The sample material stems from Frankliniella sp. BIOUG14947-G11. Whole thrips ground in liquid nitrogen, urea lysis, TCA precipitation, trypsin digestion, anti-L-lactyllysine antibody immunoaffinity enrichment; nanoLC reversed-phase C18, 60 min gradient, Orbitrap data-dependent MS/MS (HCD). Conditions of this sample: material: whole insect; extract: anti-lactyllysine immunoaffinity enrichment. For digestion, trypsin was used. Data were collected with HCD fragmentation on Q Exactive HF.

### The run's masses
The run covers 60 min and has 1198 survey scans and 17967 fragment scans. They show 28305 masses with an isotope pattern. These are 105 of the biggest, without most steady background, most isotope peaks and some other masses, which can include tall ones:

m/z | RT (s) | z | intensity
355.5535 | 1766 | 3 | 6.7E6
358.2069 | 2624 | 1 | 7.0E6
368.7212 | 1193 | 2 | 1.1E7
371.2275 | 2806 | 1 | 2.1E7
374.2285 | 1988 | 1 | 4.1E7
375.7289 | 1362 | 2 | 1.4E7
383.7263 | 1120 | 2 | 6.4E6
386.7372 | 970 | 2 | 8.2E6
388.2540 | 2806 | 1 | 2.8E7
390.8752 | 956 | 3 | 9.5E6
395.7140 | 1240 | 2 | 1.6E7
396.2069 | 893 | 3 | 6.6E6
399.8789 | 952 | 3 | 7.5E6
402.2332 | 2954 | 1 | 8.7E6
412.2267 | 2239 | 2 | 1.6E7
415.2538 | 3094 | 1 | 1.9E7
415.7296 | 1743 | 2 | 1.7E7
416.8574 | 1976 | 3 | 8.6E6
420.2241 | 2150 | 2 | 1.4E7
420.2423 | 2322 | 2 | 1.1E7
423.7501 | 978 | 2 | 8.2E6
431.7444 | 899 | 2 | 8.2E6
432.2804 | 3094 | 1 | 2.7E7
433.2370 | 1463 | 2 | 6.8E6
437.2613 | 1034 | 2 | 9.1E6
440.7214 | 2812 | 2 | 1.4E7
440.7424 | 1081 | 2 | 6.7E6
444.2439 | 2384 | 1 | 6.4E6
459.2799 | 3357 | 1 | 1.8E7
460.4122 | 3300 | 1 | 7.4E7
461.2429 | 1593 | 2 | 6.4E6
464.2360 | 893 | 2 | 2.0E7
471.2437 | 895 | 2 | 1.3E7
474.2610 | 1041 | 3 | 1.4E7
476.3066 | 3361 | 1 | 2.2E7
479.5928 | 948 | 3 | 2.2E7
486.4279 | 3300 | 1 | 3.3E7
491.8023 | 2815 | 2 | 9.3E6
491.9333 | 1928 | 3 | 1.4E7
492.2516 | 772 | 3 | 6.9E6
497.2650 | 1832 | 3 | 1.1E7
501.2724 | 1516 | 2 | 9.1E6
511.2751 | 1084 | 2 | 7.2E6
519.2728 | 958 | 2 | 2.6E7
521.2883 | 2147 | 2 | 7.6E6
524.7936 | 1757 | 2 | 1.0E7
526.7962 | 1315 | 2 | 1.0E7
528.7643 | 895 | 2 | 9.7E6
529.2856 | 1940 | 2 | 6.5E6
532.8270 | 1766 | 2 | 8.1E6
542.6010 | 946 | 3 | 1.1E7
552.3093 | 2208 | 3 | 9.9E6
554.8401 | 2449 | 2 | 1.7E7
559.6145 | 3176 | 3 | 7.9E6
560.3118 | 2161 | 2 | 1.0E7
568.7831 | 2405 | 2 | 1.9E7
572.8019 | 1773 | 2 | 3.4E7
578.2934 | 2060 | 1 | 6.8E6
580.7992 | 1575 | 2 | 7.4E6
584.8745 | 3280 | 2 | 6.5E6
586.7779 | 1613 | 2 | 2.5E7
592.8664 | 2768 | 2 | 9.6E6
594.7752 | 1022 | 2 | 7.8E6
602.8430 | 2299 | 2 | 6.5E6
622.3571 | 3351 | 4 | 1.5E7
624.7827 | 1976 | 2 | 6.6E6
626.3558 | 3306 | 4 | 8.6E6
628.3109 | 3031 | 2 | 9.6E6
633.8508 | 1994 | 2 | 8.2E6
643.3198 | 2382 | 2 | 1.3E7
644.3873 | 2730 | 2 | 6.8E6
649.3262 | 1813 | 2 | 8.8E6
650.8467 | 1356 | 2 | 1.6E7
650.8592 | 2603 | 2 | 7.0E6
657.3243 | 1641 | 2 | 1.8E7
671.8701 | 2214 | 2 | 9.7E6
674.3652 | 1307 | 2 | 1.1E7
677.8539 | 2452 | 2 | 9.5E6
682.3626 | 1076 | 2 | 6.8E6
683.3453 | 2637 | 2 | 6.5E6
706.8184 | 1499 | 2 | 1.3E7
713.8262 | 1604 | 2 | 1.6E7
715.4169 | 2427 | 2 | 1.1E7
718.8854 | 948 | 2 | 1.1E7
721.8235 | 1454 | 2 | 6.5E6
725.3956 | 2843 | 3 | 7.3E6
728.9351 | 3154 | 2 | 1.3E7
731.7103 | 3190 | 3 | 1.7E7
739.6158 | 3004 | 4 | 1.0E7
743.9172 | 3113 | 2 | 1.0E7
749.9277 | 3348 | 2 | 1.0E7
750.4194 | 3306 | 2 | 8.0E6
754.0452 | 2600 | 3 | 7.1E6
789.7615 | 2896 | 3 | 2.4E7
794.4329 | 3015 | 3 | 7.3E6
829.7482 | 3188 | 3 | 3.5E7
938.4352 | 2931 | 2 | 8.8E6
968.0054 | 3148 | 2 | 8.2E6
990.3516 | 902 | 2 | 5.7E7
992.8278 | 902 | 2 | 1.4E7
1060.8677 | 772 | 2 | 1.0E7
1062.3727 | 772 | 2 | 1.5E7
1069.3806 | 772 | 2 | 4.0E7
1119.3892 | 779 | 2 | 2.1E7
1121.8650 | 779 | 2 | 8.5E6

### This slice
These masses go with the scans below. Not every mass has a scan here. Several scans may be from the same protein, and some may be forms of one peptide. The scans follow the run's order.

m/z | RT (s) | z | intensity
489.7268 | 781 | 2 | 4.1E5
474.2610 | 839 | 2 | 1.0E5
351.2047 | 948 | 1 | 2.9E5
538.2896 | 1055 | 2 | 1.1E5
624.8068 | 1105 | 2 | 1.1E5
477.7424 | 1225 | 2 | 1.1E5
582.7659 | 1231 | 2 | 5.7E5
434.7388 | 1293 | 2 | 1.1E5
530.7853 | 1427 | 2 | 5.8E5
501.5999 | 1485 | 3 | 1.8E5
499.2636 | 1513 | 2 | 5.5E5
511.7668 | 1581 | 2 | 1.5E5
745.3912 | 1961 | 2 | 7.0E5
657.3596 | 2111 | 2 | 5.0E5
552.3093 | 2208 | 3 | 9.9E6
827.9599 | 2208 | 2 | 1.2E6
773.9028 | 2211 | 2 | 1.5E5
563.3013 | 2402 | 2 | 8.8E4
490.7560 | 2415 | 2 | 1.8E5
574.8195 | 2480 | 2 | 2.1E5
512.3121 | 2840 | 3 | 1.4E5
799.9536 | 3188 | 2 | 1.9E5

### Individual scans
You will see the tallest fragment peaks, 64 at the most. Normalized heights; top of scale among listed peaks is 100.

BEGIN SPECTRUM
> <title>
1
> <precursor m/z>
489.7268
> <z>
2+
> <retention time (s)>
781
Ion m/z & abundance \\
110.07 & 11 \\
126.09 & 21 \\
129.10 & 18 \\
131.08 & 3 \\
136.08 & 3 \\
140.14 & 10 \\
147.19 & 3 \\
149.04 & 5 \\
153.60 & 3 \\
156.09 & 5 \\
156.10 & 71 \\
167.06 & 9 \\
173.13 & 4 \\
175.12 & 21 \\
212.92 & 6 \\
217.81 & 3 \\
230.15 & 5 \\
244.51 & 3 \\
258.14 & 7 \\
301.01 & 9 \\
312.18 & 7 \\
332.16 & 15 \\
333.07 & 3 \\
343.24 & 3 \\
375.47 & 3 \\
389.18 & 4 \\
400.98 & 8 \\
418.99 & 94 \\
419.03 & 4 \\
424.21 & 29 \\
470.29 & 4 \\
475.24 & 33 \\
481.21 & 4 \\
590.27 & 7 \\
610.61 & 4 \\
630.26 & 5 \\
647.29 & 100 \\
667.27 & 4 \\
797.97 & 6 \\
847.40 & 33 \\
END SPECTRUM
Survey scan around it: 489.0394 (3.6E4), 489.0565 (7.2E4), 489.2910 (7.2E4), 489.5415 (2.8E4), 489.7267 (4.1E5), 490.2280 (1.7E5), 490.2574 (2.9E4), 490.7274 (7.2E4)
Putative peptide: MK(lac)GDYHR
Posterior probability: 90%
Peak annotations: 647.29 y5, 475.24 y3, 847.40 y6, 424.21 y6^2+, 175.12 y1, 332.16 b2, 110.07 immonium H, 590.27 y4, 312.18 y2, 258.14 internal-K(lac)G, 230.15 internal-K(lac)G-CO, 630.26 y5-NH3, 481.21 p-NH3^2+, 667.27 b5, 389.18 b3, 136.08 immonium Y

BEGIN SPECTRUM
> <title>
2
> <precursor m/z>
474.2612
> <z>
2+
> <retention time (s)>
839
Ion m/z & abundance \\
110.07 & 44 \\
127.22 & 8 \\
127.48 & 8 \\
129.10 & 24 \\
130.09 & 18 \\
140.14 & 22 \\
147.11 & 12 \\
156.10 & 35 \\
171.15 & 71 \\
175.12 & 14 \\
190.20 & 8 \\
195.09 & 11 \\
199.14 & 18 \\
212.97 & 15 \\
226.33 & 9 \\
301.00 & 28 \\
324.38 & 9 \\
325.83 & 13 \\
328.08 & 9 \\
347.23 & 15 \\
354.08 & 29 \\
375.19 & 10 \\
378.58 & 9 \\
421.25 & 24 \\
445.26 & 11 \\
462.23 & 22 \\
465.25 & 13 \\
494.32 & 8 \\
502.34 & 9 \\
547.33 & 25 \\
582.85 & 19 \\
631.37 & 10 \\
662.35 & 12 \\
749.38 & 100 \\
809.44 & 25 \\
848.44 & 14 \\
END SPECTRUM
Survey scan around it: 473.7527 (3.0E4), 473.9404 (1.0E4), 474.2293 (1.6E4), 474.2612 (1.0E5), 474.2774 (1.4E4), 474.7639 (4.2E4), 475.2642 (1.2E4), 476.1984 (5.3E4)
Putative peptide: VVSK(lac)SAER
Posterior probability: 90%
Peak annotations: 749.38 y6, 171.15 a2, 462.23 y4, 199.14 b2, 175.12 y1, 848.44 y7, 465.25 p-H2O^2+, 662.35 y5, 375.19 y3

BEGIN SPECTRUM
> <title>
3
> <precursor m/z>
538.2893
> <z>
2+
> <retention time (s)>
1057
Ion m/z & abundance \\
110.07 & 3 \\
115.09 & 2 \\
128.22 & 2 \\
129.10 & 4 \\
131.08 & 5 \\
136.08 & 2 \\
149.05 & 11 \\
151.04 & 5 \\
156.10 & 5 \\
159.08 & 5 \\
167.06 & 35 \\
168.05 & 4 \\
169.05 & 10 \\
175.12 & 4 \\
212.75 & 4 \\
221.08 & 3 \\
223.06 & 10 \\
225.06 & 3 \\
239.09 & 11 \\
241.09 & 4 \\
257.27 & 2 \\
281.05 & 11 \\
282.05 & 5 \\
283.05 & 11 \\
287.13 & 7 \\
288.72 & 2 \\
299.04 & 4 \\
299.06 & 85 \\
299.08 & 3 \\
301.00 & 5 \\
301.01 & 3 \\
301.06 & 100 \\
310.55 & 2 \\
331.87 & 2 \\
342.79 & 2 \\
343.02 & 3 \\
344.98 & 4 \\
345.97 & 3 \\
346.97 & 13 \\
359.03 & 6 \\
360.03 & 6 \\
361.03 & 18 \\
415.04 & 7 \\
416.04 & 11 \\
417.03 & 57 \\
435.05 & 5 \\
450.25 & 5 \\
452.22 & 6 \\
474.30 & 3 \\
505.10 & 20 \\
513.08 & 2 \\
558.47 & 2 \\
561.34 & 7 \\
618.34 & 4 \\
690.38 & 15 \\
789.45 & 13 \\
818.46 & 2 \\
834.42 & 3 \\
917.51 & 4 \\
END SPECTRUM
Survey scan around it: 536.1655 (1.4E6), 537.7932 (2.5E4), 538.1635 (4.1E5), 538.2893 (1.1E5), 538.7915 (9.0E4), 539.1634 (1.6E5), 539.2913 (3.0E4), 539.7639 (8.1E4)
Putative peptide: SAQVESVK(lac)R
Posterior probability: 40%
Peak annotations: 690.38 y5, 789.45 y6, 561.34 y4, 287.13 b3, 159.08 b2, 131.08 a2, 450.25 y7-H2O^2+, 175.12 y1, 917.51 y7, 474.30 y3

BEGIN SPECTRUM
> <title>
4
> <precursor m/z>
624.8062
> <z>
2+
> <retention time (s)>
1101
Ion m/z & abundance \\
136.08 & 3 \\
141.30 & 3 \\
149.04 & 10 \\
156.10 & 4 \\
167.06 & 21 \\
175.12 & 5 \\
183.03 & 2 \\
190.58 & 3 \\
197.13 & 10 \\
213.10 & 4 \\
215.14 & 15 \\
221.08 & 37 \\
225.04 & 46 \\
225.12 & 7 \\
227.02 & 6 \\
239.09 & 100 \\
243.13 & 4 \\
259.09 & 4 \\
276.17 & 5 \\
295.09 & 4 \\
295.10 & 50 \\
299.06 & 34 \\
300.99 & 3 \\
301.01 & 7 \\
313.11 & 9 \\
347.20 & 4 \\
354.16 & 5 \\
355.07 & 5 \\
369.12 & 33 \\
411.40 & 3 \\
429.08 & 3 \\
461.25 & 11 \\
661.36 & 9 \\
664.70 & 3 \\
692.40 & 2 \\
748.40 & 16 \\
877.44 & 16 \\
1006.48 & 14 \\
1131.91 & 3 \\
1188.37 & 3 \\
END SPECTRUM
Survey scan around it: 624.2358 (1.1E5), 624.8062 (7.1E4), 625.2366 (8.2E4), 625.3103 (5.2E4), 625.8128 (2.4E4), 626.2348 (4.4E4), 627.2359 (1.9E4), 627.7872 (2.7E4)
Putative peptide: ELEESK(lac)NATR
Posterior probability: 90%
Peak annotations: 748.40 y6, 877.44 y7, 215.14 a2, 1006.48 y8, 461.25 y4, 661.36 y5, 225.12 b2-H2O, 276.17 y2, 354.16 b3-H2O, 175.12 y1, 243.13 b2, 347.20 y3

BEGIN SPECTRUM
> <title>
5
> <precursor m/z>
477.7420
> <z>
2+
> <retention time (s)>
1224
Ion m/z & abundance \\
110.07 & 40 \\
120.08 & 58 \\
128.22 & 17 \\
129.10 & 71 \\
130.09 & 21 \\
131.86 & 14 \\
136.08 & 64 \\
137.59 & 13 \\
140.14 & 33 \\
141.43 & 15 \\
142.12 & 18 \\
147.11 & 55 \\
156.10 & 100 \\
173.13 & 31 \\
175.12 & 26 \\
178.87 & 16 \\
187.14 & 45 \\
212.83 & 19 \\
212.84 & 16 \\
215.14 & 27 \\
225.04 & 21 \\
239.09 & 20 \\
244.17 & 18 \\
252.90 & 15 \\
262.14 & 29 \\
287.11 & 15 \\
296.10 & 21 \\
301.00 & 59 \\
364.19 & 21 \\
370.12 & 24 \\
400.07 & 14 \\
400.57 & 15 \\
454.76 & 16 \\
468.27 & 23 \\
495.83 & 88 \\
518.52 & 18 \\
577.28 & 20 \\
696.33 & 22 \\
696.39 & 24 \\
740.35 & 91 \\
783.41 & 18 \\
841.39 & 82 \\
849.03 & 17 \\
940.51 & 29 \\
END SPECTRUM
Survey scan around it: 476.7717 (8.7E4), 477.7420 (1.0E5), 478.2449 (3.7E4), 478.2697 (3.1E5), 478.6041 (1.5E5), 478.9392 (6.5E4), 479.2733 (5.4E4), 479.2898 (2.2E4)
Putative peptide: LTYK(lac)DDK
Posterior probability: 90%
Peak annotations: 740.35 y5, 841.39 y6, 129.10 y1-H2O, 136.08 immonium Y, 147.11 y1, 187.14 a2, 262.14 y2, 215.14 b2, 130.09 y1-NH3, 577.28 y4

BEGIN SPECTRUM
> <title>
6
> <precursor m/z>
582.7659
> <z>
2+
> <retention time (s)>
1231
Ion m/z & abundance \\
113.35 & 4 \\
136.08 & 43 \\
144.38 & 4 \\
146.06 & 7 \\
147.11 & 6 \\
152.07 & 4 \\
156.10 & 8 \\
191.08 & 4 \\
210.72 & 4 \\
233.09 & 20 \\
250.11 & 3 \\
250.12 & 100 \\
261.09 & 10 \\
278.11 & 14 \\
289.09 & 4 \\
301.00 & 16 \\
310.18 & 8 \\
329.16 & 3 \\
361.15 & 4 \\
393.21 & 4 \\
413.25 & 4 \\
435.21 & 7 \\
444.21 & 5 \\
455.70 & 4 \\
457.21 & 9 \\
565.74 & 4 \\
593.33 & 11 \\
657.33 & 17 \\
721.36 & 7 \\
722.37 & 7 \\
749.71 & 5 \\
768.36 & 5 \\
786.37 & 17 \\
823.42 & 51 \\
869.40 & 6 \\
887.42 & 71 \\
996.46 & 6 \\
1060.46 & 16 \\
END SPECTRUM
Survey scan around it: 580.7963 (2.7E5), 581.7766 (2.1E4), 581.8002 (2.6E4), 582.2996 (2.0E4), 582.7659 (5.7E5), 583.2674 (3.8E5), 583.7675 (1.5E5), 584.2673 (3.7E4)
Putative peptide: NYTEK(lac)M(ox)YK
Posterior probability: 90%
Peak annotations: 250.12 a2, 887.42 y6, 823.42 y6-CH4SO, 136.08 immonium Y, 786.37 y5, 657.33 y4, 278.11 b2, 593.33 y4-CH4SO, 261.09 b2-NH3, 457.21 y3, 310.18 y2, 435.21 y6-H2O^2+, 722.37 y5-CH4SO, 147.11 y1, 869.40 y6-H2O, 768.36 y5-H2O, 444.21 y6^2+, 361.15 b3-H2O, 393.21 y3-CH4SO, 329.16 y4^2+

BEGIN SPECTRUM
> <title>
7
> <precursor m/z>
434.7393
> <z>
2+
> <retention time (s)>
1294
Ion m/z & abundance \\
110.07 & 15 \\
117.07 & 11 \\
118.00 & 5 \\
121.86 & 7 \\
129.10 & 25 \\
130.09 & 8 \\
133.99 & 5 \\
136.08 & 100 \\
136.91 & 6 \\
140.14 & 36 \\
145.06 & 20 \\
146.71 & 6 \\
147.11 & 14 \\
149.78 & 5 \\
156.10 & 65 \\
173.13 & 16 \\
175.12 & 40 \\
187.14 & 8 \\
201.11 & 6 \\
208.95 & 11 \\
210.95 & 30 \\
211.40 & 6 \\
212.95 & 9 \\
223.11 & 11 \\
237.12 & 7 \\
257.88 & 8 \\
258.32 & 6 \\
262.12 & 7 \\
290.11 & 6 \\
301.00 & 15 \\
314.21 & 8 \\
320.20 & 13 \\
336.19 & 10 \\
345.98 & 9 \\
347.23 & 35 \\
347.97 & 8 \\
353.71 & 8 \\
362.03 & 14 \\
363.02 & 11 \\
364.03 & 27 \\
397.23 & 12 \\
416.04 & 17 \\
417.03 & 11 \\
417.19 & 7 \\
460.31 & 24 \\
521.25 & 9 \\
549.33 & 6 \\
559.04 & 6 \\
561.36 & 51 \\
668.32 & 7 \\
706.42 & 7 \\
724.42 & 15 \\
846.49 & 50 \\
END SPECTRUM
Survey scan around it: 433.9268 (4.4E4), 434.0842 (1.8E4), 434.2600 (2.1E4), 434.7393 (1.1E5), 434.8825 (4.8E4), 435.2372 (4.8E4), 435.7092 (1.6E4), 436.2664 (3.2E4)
Putative peptide: GSYTLK(lac)K
Posterior probability: 90%
Peak annotations: 136.08 immonium Y, 561.36 y4, 347.23 y2, 129.10 y1-H2O, 460.31 y3, 145.06 b2, 724.42 y5, 147.11 y1, 397.23 y6-H2O^2+, 117.07 a2, 353.71 y5-H2O^2+, 130.09 y1-NH3, 706.42 y5-H2O, 290.11 b3-H2O

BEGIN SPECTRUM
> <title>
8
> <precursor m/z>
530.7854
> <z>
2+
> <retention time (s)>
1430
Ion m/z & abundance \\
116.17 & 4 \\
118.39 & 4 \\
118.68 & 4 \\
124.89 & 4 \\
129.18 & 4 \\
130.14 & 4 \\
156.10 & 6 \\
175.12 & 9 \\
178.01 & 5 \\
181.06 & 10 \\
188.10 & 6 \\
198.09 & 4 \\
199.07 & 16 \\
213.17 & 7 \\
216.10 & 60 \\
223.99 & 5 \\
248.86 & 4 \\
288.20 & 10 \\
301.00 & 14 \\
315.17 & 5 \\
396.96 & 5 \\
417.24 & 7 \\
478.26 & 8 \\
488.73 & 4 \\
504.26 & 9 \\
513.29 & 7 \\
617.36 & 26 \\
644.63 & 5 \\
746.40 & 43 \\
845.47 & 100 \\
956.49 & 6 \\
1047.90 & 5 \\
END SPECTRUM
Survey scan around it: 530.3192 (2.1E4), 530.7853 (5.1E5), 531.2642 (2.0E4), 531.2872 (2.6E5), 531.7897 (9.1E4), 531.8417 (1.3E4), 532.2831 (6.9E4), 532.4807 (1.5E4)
Putative peptide: SQVEK(lac)ELR
Posterior probability: 90%
Peak annotations: 845.47 y6, 216.10 b2, 746.40 y5, 617.36 y4, 199.07 b2-NH3, 288.20 y2, 175.12 y1, 478.26 y7-H2O^2+, 417.24 y3, 188.10 a2, 956.49 y7-NH3, 315.17 b3, 198.09 b2-H2O

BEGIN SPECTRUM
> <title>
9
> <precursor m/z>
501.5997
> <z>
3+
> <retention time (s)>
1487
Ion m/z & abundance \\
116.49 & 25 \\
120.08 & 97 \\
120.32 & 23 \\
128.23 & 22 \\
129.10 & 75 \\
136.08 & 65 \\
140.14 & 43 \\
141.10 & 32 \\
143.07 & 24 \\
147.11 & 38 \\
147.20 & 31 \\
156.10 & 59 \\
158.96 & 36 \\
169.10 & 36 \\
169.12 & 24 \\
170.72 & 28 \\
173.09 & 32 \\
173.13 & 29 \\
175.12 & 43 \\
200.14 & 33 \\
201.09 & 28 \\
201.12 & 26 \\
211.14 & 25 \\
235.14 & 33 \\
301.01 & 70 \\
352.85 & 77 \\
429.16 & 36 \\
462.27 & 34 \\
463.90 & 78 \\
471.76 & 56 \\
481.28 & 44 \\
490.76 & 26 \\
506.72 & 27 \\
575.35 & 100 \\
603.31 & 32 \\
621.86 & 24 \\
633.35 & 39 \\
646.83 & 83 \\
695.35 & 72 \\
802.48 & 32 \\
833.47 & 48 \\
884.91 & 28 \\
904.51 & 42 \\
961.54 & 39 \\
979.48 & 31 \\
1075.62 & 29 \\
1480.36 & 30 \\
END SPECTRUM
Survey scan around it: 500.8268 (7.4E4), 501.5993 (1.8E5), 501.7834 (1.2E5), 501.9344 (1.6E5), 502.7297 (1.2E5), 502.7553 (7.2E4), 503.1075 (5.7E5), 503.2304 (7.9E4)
Putative peptide: LPSEDPTRPK(lac)YK
Posterior probability: 30%
Alternatives: IPSEDPTRPK(lac)YK 5%
The sequence fits with Ile and with Leu.
Peak annotations (first sequence): 646.83 y10^2+, 463.90 y11^3+, 129.10 y1-H2O, 695.35 y11^2+, 136.08 immonium Y, 481.28 y7^2+, 961.54 y7, 147.11 y1, 429.16 internal-PSED, 603.31 y9^2+, 211.14 b2

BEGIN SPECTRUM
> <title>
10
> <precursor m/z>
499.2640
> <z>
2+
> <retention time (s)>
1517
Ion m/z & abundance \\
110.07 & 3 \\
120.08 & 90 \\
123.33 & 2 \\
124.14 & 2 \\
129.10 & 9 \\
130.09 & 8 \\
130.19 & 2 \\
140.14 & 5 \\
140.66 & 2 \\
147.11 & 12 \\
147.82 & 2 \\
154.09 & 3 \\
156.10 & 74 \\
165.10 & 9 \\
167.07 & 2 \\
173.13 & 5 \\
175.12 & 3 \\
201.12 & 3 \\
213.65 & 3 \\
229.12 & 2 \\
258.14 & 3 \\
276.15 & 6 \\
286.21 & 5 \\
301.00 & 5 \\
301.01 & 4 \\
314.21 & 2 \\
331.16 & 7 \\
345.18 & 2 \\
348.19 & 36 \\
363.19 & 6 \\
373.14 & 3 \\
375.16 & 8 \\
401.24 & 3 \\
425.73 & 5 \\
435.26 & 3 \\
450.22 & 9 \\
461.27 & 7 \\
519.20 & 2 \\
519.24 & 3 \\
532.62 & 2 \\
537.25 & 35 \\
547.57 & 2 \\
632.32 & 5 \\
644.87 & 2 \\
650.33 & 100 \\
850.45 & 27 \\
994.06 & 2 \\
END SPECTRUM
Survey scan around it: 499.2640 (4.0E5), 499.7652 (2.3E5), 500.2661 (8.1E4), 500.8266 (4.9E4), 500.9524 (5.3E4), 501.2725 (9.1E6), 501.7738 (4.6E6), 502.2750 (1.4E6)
Putative peptide: FK(lac)LSSSEK
Posterior probability: 90%
Peak annotations: 650.33 y6, 120.08 immonium F, 348.19 b2, 537.25 y5, 850.45 y7, 147.11 y1, 450.22 y4, 129.10 y1-H2O, 130.09 y1-NH3, 331.16 b2-NH3, 461.27 b3, 363.19 y3, 276.15 y2, 632.32 y6-H2O, 425.73 y7^2+, 173.13 internal-LS-CO, 286.21 internal-K(lac)L-CO, 519.24 y5-H2O, 401.24 internal-K(lac)LS, 201.12 internal-LS, 258.14 y2-H2O, 314.21 internal-K(lac)L, 345.18 y3-H2O

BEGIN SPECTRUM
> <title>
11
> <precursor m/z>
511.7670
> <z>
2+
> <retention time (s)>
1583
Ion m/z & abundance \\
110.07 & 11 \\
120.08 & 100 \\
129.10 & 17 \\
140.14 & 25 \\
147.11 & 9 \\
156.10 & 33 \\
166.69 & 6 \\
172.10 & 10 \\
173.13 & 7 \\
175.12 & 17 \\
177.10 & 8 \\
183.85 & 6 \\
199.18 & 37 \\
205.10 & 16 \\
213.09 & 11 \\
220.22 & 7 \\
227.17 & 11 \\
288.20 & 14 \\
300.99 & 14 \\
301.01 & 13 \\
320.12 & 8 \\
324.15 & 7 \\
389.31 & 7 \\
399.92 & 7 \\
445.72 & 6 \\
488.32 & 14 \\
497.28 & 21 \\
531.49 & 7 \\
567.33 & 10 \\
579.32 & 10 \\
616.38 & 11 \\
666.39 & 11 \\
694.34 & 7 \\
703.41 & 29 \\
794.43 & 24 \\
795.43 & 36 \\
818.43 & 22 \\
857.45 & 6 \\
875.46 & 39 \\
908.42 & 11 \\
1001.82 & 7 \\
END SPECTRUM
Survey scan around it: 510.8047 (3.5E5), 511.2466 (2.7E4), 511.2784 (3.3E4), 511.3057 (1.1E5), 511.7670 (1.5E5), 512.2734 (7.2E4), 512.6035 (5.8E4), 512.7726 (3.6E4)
Putative peptide: FGDSQK(lac)LR
Posterior probability: 90%
Peak annotations: 120.08 immonium F, 875.46 y7, 703.41 y5, 818.43 y6, 175.12 y1, 205.10 b2, 488.32 y3, 288.20 y2, 616.38 y4, 177.10 a2, 320.12 b3, 857.45 y7-H2O

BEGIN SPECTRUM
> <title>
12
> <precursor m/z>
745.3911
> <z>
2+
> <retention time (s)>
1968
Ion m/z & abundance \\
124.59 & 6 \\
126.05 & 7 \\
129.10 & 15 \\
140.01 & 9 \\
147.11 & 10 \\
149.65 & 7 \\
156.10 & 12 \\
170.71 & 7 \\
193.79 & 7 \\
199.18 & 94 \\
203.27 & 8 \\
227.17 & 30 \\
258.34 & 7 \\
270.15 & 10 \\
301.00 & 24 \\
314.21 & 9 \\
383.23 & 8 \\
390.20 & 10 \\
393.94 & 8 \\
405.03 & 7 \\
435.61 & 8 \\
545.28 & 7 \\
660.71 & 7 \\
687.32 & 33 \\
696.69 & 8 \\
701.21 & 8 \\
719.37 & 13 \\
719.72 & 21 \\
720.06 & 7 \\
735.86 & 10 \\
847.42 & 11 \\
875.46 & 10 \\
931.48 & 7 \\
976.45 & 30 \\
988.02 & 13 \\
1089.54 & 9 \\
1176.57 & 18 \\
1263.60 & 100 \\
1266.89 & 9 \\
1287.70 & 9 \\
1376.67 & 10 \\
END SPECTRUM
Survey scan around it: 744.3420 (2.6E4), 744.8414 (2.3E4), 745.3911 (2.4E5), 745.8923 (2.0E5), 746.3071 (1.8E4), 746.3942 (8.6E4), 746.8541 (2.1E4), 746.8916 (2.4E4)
Putative peptide: IISSIEQK(lac)EENK
Posterior probability: 90%
Peak annotations: 1263.60 y10, 199.18 a2, 227.17 b2, 976.45 y7, 1176.57 y9, 129.10 y1-H2O, 847.42 y6, 390.20 y3, 1376.67 y11, 147.11 y1, 1089.54 y8, 314.21 b3, 383.23 b4-H2O, 545.28 y8^2+

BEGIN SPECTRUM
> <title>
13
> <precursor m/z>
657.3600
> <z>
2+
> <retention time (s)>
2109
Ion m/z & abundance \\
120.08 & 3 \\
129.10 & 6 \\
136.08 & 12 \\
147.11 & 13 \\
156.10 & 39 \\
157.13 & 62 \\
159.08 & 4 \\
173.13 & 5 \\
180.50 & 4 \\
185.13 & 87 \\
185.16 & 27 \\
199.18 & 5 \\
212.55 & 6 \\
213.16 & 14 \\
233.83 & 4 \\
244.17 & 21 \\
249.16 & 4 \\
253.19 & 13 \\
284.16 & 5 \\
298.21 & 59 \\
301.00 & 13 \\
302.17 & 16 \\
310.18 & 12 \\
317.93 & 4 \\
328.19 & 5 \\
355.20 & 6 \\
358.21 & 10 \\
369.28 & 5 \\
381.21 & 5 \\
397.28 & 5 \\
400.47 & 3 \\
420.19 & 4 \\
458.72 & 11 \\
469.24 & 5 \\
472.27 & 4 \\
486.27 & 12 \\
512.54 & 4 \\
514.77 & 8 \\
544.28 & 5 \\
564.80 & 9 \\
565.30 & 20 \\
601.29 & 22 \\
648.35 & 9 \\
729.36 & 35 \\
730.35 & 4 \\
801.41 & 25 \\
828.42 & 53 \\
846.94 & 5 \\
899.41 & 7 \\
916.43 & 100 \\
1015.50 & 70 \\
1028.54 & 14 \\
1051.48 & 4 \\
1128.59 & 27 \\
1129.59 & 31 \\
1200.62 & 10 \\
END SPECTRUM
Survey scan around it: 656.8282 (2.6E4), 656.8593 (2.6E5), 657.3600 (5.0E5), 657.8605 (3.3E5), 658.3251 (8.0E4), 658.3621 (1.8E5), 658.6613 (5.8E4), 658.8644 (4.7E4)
Putative peptide: IATK(lac)VANYAYK
Posterior probability: 90%
Peak annotations: 185.13 b2, 157.13 a2, 828.42 y7, 729.36 y6, 1129.59 y9, 565.30 y9^2+, 1028.54 y8, 147.11 y1, 136.08 immonium Y, 310.18 y2, 1200.62 y10, 648.35 p-H2O^2+, 514.77 y8^2+, 129.10 y1-H2O, 381.21 y3, 544.28 y4, 420.19 internal-ANYA, 472.27 internal-ATK(lac)V

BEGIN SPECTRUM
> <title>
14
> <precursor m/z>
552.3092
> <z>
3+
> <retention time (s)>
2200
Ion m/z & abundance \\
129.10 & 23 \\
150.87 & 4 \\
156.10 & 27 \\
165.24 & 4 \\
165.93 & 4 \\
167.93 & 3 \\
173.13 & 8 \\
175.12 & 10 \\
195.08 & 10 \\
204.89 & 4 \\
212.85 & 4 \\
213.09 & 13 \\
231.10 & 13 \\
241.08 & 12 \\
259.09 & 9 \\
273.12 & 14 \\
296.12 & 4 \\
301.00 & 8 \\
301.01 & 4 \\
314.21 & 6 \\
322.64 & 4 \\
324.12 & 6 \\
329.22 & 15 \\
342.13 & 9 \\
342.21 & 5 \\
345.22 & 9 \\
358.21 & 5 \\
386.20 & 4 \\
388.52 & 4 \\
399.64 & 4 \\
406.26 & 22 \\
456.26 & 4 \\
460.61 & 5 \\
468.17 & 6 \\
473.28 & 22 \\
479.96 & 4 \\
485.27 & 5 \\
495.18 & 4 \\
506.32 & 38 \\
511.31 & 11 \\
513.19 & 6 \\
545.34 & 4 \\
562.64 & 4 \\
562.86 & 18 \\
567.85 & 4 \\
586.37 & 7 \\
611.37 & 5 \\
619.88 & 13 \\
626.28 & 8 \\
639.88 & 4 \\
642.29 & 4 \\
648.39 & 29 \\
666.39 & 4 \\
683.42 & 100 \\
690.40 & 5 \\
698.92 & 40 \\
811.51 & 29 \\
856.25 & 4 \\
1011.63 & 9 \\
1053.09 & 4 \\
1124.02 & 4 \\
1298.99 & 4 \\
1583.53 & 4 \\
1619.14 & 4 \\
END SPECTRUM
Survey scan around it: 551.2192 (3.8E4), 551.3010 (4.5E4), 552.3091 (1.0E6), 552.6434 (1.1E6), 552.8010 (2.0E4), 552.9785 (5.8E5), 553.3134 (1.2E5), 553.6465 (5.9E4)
Putative peptide: EETGNLK(lac)KPLQGLR
Posterior probability: 90%
Peak annotations: 683.42 y6, 698.92 y12^2+, 506.32 y8^2+, 648.39 y11^2+, 811.51 y7, 406.26 y7^2+, 473.28 y4, 562.86 y9^2+, 329.22 internal-K(lac)K, 273.12 internal-TGN, 231.10 a2, 619.88 y10^2+, 241.08 b2-H2O, 175.12 y1, 345.22 y3, 1011.63 y8, 342.13 b3-H2O, 259.09 b2, 626.28 b6-H2O, 586.37 y5, 314.21 internal-LK(lac), 513.19 b5-H2O, 342.21 y6^2+, 690.40 y12-NH3^2+, 485.27 internal-GNLK(lac), 611.37 y10-NH3^2+, 639.88 y11-NH3^2+, 666.39 y6-NH3, 456.26 y4-NH3, 386.20 internal-TGNL

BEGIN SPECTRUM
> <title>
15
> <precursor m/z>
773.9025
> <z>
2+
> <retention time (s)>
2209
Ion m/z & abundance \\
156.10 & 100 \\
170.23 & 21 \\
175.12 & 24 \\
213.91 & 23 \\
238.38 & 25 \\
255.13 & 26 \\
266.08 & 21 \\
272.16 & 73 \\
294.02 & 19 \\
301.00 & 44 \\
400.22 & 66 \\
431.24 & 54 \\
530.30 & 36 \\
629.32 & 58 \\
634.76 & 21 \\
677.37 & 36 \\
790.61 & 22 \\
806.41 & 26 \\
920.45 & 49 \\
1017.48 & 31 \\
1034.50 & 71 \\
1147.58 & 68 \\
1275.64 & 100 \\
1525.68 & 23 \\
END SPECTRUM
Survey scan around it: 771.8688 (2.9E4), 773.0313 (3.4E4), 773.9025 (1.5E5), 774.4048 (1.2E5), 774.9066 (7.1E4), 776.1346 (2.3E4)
Putative peptide: AK(lac)QLNNEFVANAR
Posterior probability: 90%
Peak annotations: 1275.64 y11, 272.16 b2, 1034.50 y9, 1147.58 y10, 400.22 b3, 629.32 y11-H2O^2+, 431.24 y4, 920.45 y8, 677.37 y6, 530.30 y5, 806.41 y7, 255.13 b2-NH3, 175.12 y1

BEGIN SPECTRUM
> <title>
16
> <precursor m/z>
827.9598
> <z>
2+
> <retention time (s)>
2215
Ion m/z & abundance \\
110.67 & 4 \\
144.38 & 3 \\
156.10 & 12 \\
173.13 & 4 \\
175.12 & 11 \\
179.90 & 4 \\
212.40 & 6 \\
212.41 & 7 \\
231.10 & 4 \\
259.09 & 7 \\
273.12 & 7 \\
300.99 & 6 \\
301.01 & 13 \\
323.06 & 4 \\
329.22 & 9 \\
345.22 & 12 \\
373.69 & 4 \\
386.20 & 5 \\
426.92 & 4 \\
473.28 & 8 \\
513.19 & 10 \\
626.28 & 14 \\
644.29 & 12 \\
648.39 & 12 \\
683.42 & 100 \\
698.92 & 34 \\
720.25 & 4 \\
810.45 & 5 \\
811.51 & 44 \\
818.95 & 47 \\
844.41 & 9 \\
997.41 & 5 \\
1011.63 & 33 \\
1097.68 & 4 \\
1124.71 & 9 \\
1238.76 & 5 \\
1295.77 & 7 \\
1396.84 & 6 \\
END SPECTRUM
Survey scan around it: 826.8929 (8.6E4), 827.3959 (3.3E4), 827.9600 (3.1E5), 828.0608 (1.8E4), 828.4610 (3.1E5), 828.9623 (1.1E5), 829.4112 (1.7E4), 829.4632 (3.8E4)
Same neutral mass as scan 14, at another charge and at about the same time. The peaks in common include scan 14's y1, y3, y4, y6, y7, y8, y11^2+ and y12^2+.
Putative peptide: EETGNLK(lac)KPLQGLR
Posterior probability: 90%
Peak annotations: 683.42 y6, 818.95 p-H2O^2+, 811.51 y7, 698.92 y12^2+, 1011.63 y8, 626.28 b6-H2O, 644.29 b6, 345.22 y3, 648.39 y11^2+, 175.12 y1, 513.19 b5-H2O, 329.22 internal-K(lac)K, 844.41 b7, 1124.71 y9, 473.28 y4, 273.12 internal-TGN, 1295.77 y11, 259.09 b2, 1238.76 y10, 386.20 internal-TGNL, 231.10 a2

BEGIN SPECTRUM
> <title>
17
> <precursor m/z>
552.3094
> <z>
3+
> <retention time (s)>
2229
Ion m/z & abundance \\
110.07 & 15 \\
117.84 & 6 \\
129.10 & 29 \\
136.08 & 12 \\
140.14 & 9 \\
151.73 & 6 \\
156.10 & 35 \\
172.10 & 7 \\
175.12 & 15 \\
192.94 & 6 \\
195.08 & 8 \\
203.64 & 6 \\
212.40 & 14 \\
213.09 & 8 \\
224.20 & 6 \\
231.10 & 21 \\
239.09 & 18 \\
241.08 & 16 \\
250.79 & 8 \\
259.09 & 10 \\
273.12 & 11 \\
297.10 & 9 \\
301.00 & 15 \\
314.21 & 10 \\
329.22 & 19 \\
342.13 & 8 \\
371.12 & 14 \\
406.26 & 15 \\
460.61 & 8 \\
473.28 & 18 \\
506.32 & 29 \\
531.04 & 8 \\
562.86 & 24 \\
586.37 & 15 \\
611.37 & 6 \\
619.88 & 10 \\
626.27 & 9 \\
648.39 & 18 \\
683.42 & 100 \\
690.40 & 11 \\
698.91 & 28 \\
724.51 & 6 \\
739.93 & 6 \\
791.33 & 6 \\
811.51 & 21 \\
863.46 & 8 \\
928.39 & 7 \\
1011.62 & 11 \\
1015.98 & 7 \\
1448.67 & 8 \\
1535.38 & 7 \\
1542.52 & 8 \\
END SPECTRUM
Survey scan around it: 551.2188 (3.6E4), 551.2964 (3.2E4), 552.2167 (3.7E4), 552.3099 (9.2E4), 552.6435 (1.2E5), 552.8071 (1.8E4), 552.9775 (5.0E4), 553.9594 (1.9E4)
The same precursor as scan 14 and at about the same time. Recurring here: that scan's y7, y7^2+, y8, y8^2+, y9^2+, y10^2+, y11^2+ and y12^2+.
Putative peptide: EETGNLK(lac)KPLQGLR
Posterior probability: 90%
Peak annotations: 683.42 y6, 506.32 y8^2+, 698.91 y12^2+, 562.86 y9^2+, 231.10 a2, 811.51 y7, 329.22 internal-K(lac)K, 648.39 y11^2+, 473.28 y4, 241.08 b2-H2O, 406.26 y7^2+, 586.37 y5, 175.12 y1, 273.12 internal-TGN, 1011.62 y8, 690.40 y12-NH3^2+, 314.21 internal-LK(lac), 259.09 b2, 619.88 y10^2+, 626.27 b6-H2O, 342.13 b3-H2O, 611.37 y10-NH3^2+

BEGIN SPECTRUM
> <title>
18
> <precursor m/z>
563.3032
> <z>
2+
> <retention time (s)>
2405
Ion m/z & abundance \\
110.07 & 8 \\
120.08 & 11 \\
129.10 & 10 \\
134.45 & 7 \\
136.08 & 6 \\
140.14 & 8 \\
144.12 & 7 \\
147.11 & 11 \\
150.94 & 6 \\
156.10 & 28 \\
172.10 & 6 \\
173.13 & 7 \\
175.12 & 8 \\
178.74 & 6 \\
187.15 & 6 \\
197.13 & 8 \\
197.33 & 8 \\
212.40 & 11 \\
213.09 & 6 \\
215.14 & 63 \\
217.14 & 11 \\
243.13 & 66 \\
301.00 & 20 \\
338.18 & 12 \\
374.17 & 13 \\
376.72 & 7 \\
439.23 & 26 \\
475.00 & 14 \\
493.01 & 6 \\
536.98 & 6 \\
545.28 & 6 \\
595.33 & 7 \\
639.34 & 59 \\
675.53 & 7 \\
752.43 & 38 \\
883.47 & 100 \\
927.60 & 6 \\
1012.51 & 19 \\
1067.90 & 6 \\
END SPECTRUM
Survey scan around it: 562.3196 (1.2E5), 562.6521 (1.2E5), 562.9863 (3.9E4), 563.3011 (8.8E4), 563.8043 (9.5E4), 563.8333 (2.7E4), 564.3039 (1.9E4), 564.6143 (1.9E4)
Putative peptide: LEMIK(lac)TYR
Posterior probability: 90%
Peak annotations: 883.47 y6, 243.13 b2, 215.14 a2, 639.34 y4, 752.43 y5, 439.23 y3, 1012.51 y7, 374.17 b3, 338.18 y2, 175.12 y1, 376.72 y5^2+, 136.08 immonium Y

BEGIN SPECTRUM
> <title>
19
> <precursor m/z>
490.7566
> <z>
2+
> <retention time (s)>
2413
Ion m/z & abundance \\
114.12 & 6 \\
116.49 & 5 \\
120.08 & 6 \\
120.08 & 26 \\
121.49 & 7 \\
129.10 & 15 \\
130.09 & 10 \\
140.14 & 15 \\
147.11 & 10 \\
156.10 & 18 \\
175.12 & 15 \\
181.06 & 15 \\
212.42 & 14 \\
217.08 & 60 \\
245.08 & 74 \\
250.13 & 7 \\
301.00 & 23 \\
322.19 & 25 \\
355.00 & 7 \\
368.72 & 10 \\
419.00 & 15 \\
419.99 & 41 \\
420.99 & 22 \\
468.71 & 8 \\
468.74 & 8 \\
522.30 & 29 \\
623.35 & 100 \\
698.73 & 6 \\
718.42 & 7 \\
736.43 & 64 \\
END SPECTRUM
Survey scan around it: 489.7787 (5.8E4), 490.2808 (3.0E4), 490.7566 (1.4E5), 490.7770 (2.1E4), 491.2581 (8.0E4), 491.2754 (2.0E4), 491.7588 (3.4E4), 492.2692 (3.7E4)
Putative peptide: DELTK(lac)FR
Posterior probability: 90%
Peak annotations: 623.35 y4, 245.08 b2, 736.43 y5, 217.08 a2, 522.30 y3, 120.08 immonium F, 322.19 y2, 175.12 y1, 368.72 y5^2+, 718.42 y5-H2O

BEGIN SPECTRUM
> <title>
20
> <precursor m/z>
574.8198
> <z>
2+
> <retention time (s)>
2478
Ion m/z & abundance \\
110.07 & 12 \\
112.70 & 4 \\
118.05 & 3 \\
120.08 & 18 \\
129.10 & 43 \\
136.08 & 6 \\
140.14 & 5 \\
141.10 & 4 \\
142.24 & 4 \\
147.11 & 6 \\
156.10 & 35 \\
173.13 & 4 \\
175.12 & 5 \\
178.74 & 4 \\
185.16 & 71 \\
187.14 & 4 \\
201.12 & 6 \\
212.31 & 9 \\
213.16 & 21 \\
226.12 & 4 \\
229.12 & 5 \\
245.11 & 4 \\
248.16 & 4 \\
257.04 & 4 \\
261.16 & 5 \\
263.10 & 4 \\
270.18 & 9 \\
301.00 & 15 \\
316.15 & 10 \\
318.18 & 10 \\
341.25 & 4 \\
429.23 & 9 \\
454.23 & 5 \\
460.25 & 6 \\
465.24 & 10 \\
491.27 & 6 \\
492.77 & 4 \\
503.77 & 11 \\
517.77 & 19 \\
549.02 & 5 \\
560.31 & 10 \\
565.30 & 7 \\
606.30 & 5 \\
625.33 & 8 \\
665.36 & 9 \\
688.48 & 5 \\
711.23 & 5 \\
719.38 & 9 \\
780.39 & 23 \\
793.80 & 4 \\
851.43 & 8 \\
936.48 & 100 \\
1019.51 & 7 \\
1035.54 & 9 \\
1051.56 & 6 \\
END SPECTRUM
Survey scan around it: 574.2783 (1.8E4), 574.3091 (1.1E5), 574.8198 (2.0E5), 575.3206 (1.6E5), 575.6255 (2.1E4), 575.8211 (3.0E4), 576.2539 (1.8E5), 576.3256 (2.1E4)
Putative peptide: LVGVDK(lac)FGNK
Posterior probability: 90%
Peak annotations: 936.48 y8, 185.16 a2, 129.10 y1-H2O, 780.39 y6, 213.16 b2, 120.08 immonium F, 318.18 y3, 316.15 internal-DK(lac), 465.24 y4, 1035.54 y9, 270.18 b3, 665.36 y5, 147.11 y1, 261.16 y2

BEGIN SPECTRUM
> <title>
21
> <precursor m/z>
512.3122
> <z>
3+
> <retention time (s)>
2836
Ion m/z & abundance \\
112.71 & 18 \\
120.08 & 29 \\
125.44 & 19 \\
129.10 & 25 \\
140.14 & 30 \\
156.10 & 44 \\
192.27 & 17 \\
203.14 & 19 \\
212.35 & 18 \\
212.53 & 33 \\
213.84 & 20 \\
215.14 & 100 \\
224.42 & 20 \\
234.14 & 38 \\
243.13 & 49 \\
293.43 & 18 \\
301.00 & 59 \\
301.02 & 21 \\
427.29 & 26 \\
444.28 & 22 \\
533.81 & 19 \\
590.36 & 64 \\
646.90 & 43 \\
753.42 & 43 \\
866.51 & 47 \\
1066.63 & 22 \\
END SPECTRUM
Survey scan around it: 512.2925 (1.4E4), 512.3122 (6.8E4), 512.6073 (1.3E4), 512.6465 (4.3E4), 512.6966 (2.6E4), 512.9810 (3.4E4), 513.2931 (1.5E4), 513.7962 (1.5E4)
Putative peptide: LEILK(lac)IHATPISK
Posterior probability: 90%
Peak annotations: 215.14 a2, 590.36 y10^2+, 243.13 b2, 866.51 y8, 753.42 y7, 646.90 y11^2+, 234.14 y2, 427.29 internal-ILK(lac), 129.10 y1-H2O, 444.28 y4, 1066.63 y9, 533.81 y9^2+

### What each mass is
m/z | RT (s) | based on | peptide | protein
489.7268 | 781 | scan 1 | MK(lac)GDYHR | 14-3-3 protein epsilon (A0A6J1SUP0)
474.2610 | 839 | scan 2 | VVSK(lac)SAER | Dystonin isoform X1 (A0A9C6U306)
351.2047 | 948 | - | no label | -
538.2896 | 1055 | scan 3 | SAQVESVK(lac)R (only a guess) | Dystonin isoform X1 (A0A9C6U306), if the peptide is right
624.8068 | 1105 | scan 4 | ELEESK(lac)NATR | Dystonin isoform X1 (A0A9C6U306)
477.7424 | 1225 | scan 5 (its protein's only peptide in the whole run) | LTYK(lac)DDK | Opioid-binding protein/cell adhesion molecule (A0A6J1S6Q6) (rests on one peptide)
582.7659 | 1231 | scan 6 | NYTEK(lac)M(ox)YK | Eukaryotic translation initiation factor 3 subunit L (A0A6J1S3S9)
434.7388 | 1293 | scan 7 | GSYTLK(lac)K | Myc box-dependent-interacting protein 1 isoform X1 (A0A9C6X1S3)
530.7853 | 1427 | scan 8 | SQVEK(lac)ELR | 14-3-3 protein epsilon (A0A6J1SUP0)
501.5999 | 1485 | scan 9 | LPSEDPTRPK(lac)YK (only a guess) | NADH dehydrogenase [ubiquinone] 1 alpha subcomplex subunit 12 (A0A6J1S555), if the peptide is right
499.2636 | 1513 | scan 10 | FK(lac)LSSSEK | Fatty acid-binding protein, muscle (A0A6J1RYX2)
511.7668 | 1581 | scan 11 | FGDSQK(lac)LR | Dystonin isoform X1 (A0A9C6U306)
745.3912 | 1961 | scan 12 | IISSIEQK(lac)EENK | 14-3-3 protein epsilon (A0A6J1SUP0)
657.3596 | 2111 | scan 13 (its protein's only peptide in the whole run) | IATK(lac)VANYAYK | Malic enzyme (A0A6J1SUW9) (rests on one peptide)
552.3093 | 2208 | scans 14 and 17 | EETGNLK(lac)KPLQGLR | Dystonin isoform X1 (A0A9C6U306)
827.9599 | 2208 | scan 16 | EETGNLK(lac)KPLQGLR | Dystonin isoform X1 (A0A9C6U306)
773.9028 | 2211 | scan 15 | AK(lac)QLNNEFVANAR | Dystonin isoform X1 (A0A9C6U306)
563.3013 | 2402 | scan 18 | LEMIK(lac)TYR | 14-3-3 protein epsilon (A0A6J1SUP0)
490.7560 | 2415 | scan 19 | DELTK(lac)FR | Dystonin isoform X1 (A0A9C6U306)
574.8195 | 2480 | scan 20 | LVGVDK(lac)FGNK | NADH dehydrogenase [ubiquinone] 1 alpha subcomplex subunit 12 (A0A6J1S555)
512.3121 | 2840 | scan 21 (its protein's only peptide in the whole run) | LEILK(lac)IHATPISK | 26S proteasome regulatory subunit 10B (A0A6J1RSG7) (rests on one peptide)
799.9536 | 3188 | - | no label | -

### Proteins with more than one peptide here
- Scans 1, 8, 12 and 18: 4 peptides of 14-3-3 protein epsilon (LOC113210698, A0A6J1SUP0, Frankliniella occidentalis). These scans cover residues 62-73, 79-94 and 124-130 of its 266 residues.
- Scans 2, 4, 11, 14, 15, 16, 17 and 19: 6 peptides of Dystonin isoform X1 (LOC113206569, A0A9C6U306, Frankliniella occidentalis). These scans cover residues 1006-1015, 1422-1428, 1599-1611, 2639-2652, 4210-4217 and 4865-4872 of its 5235 residues. Scan 3 may belong here too.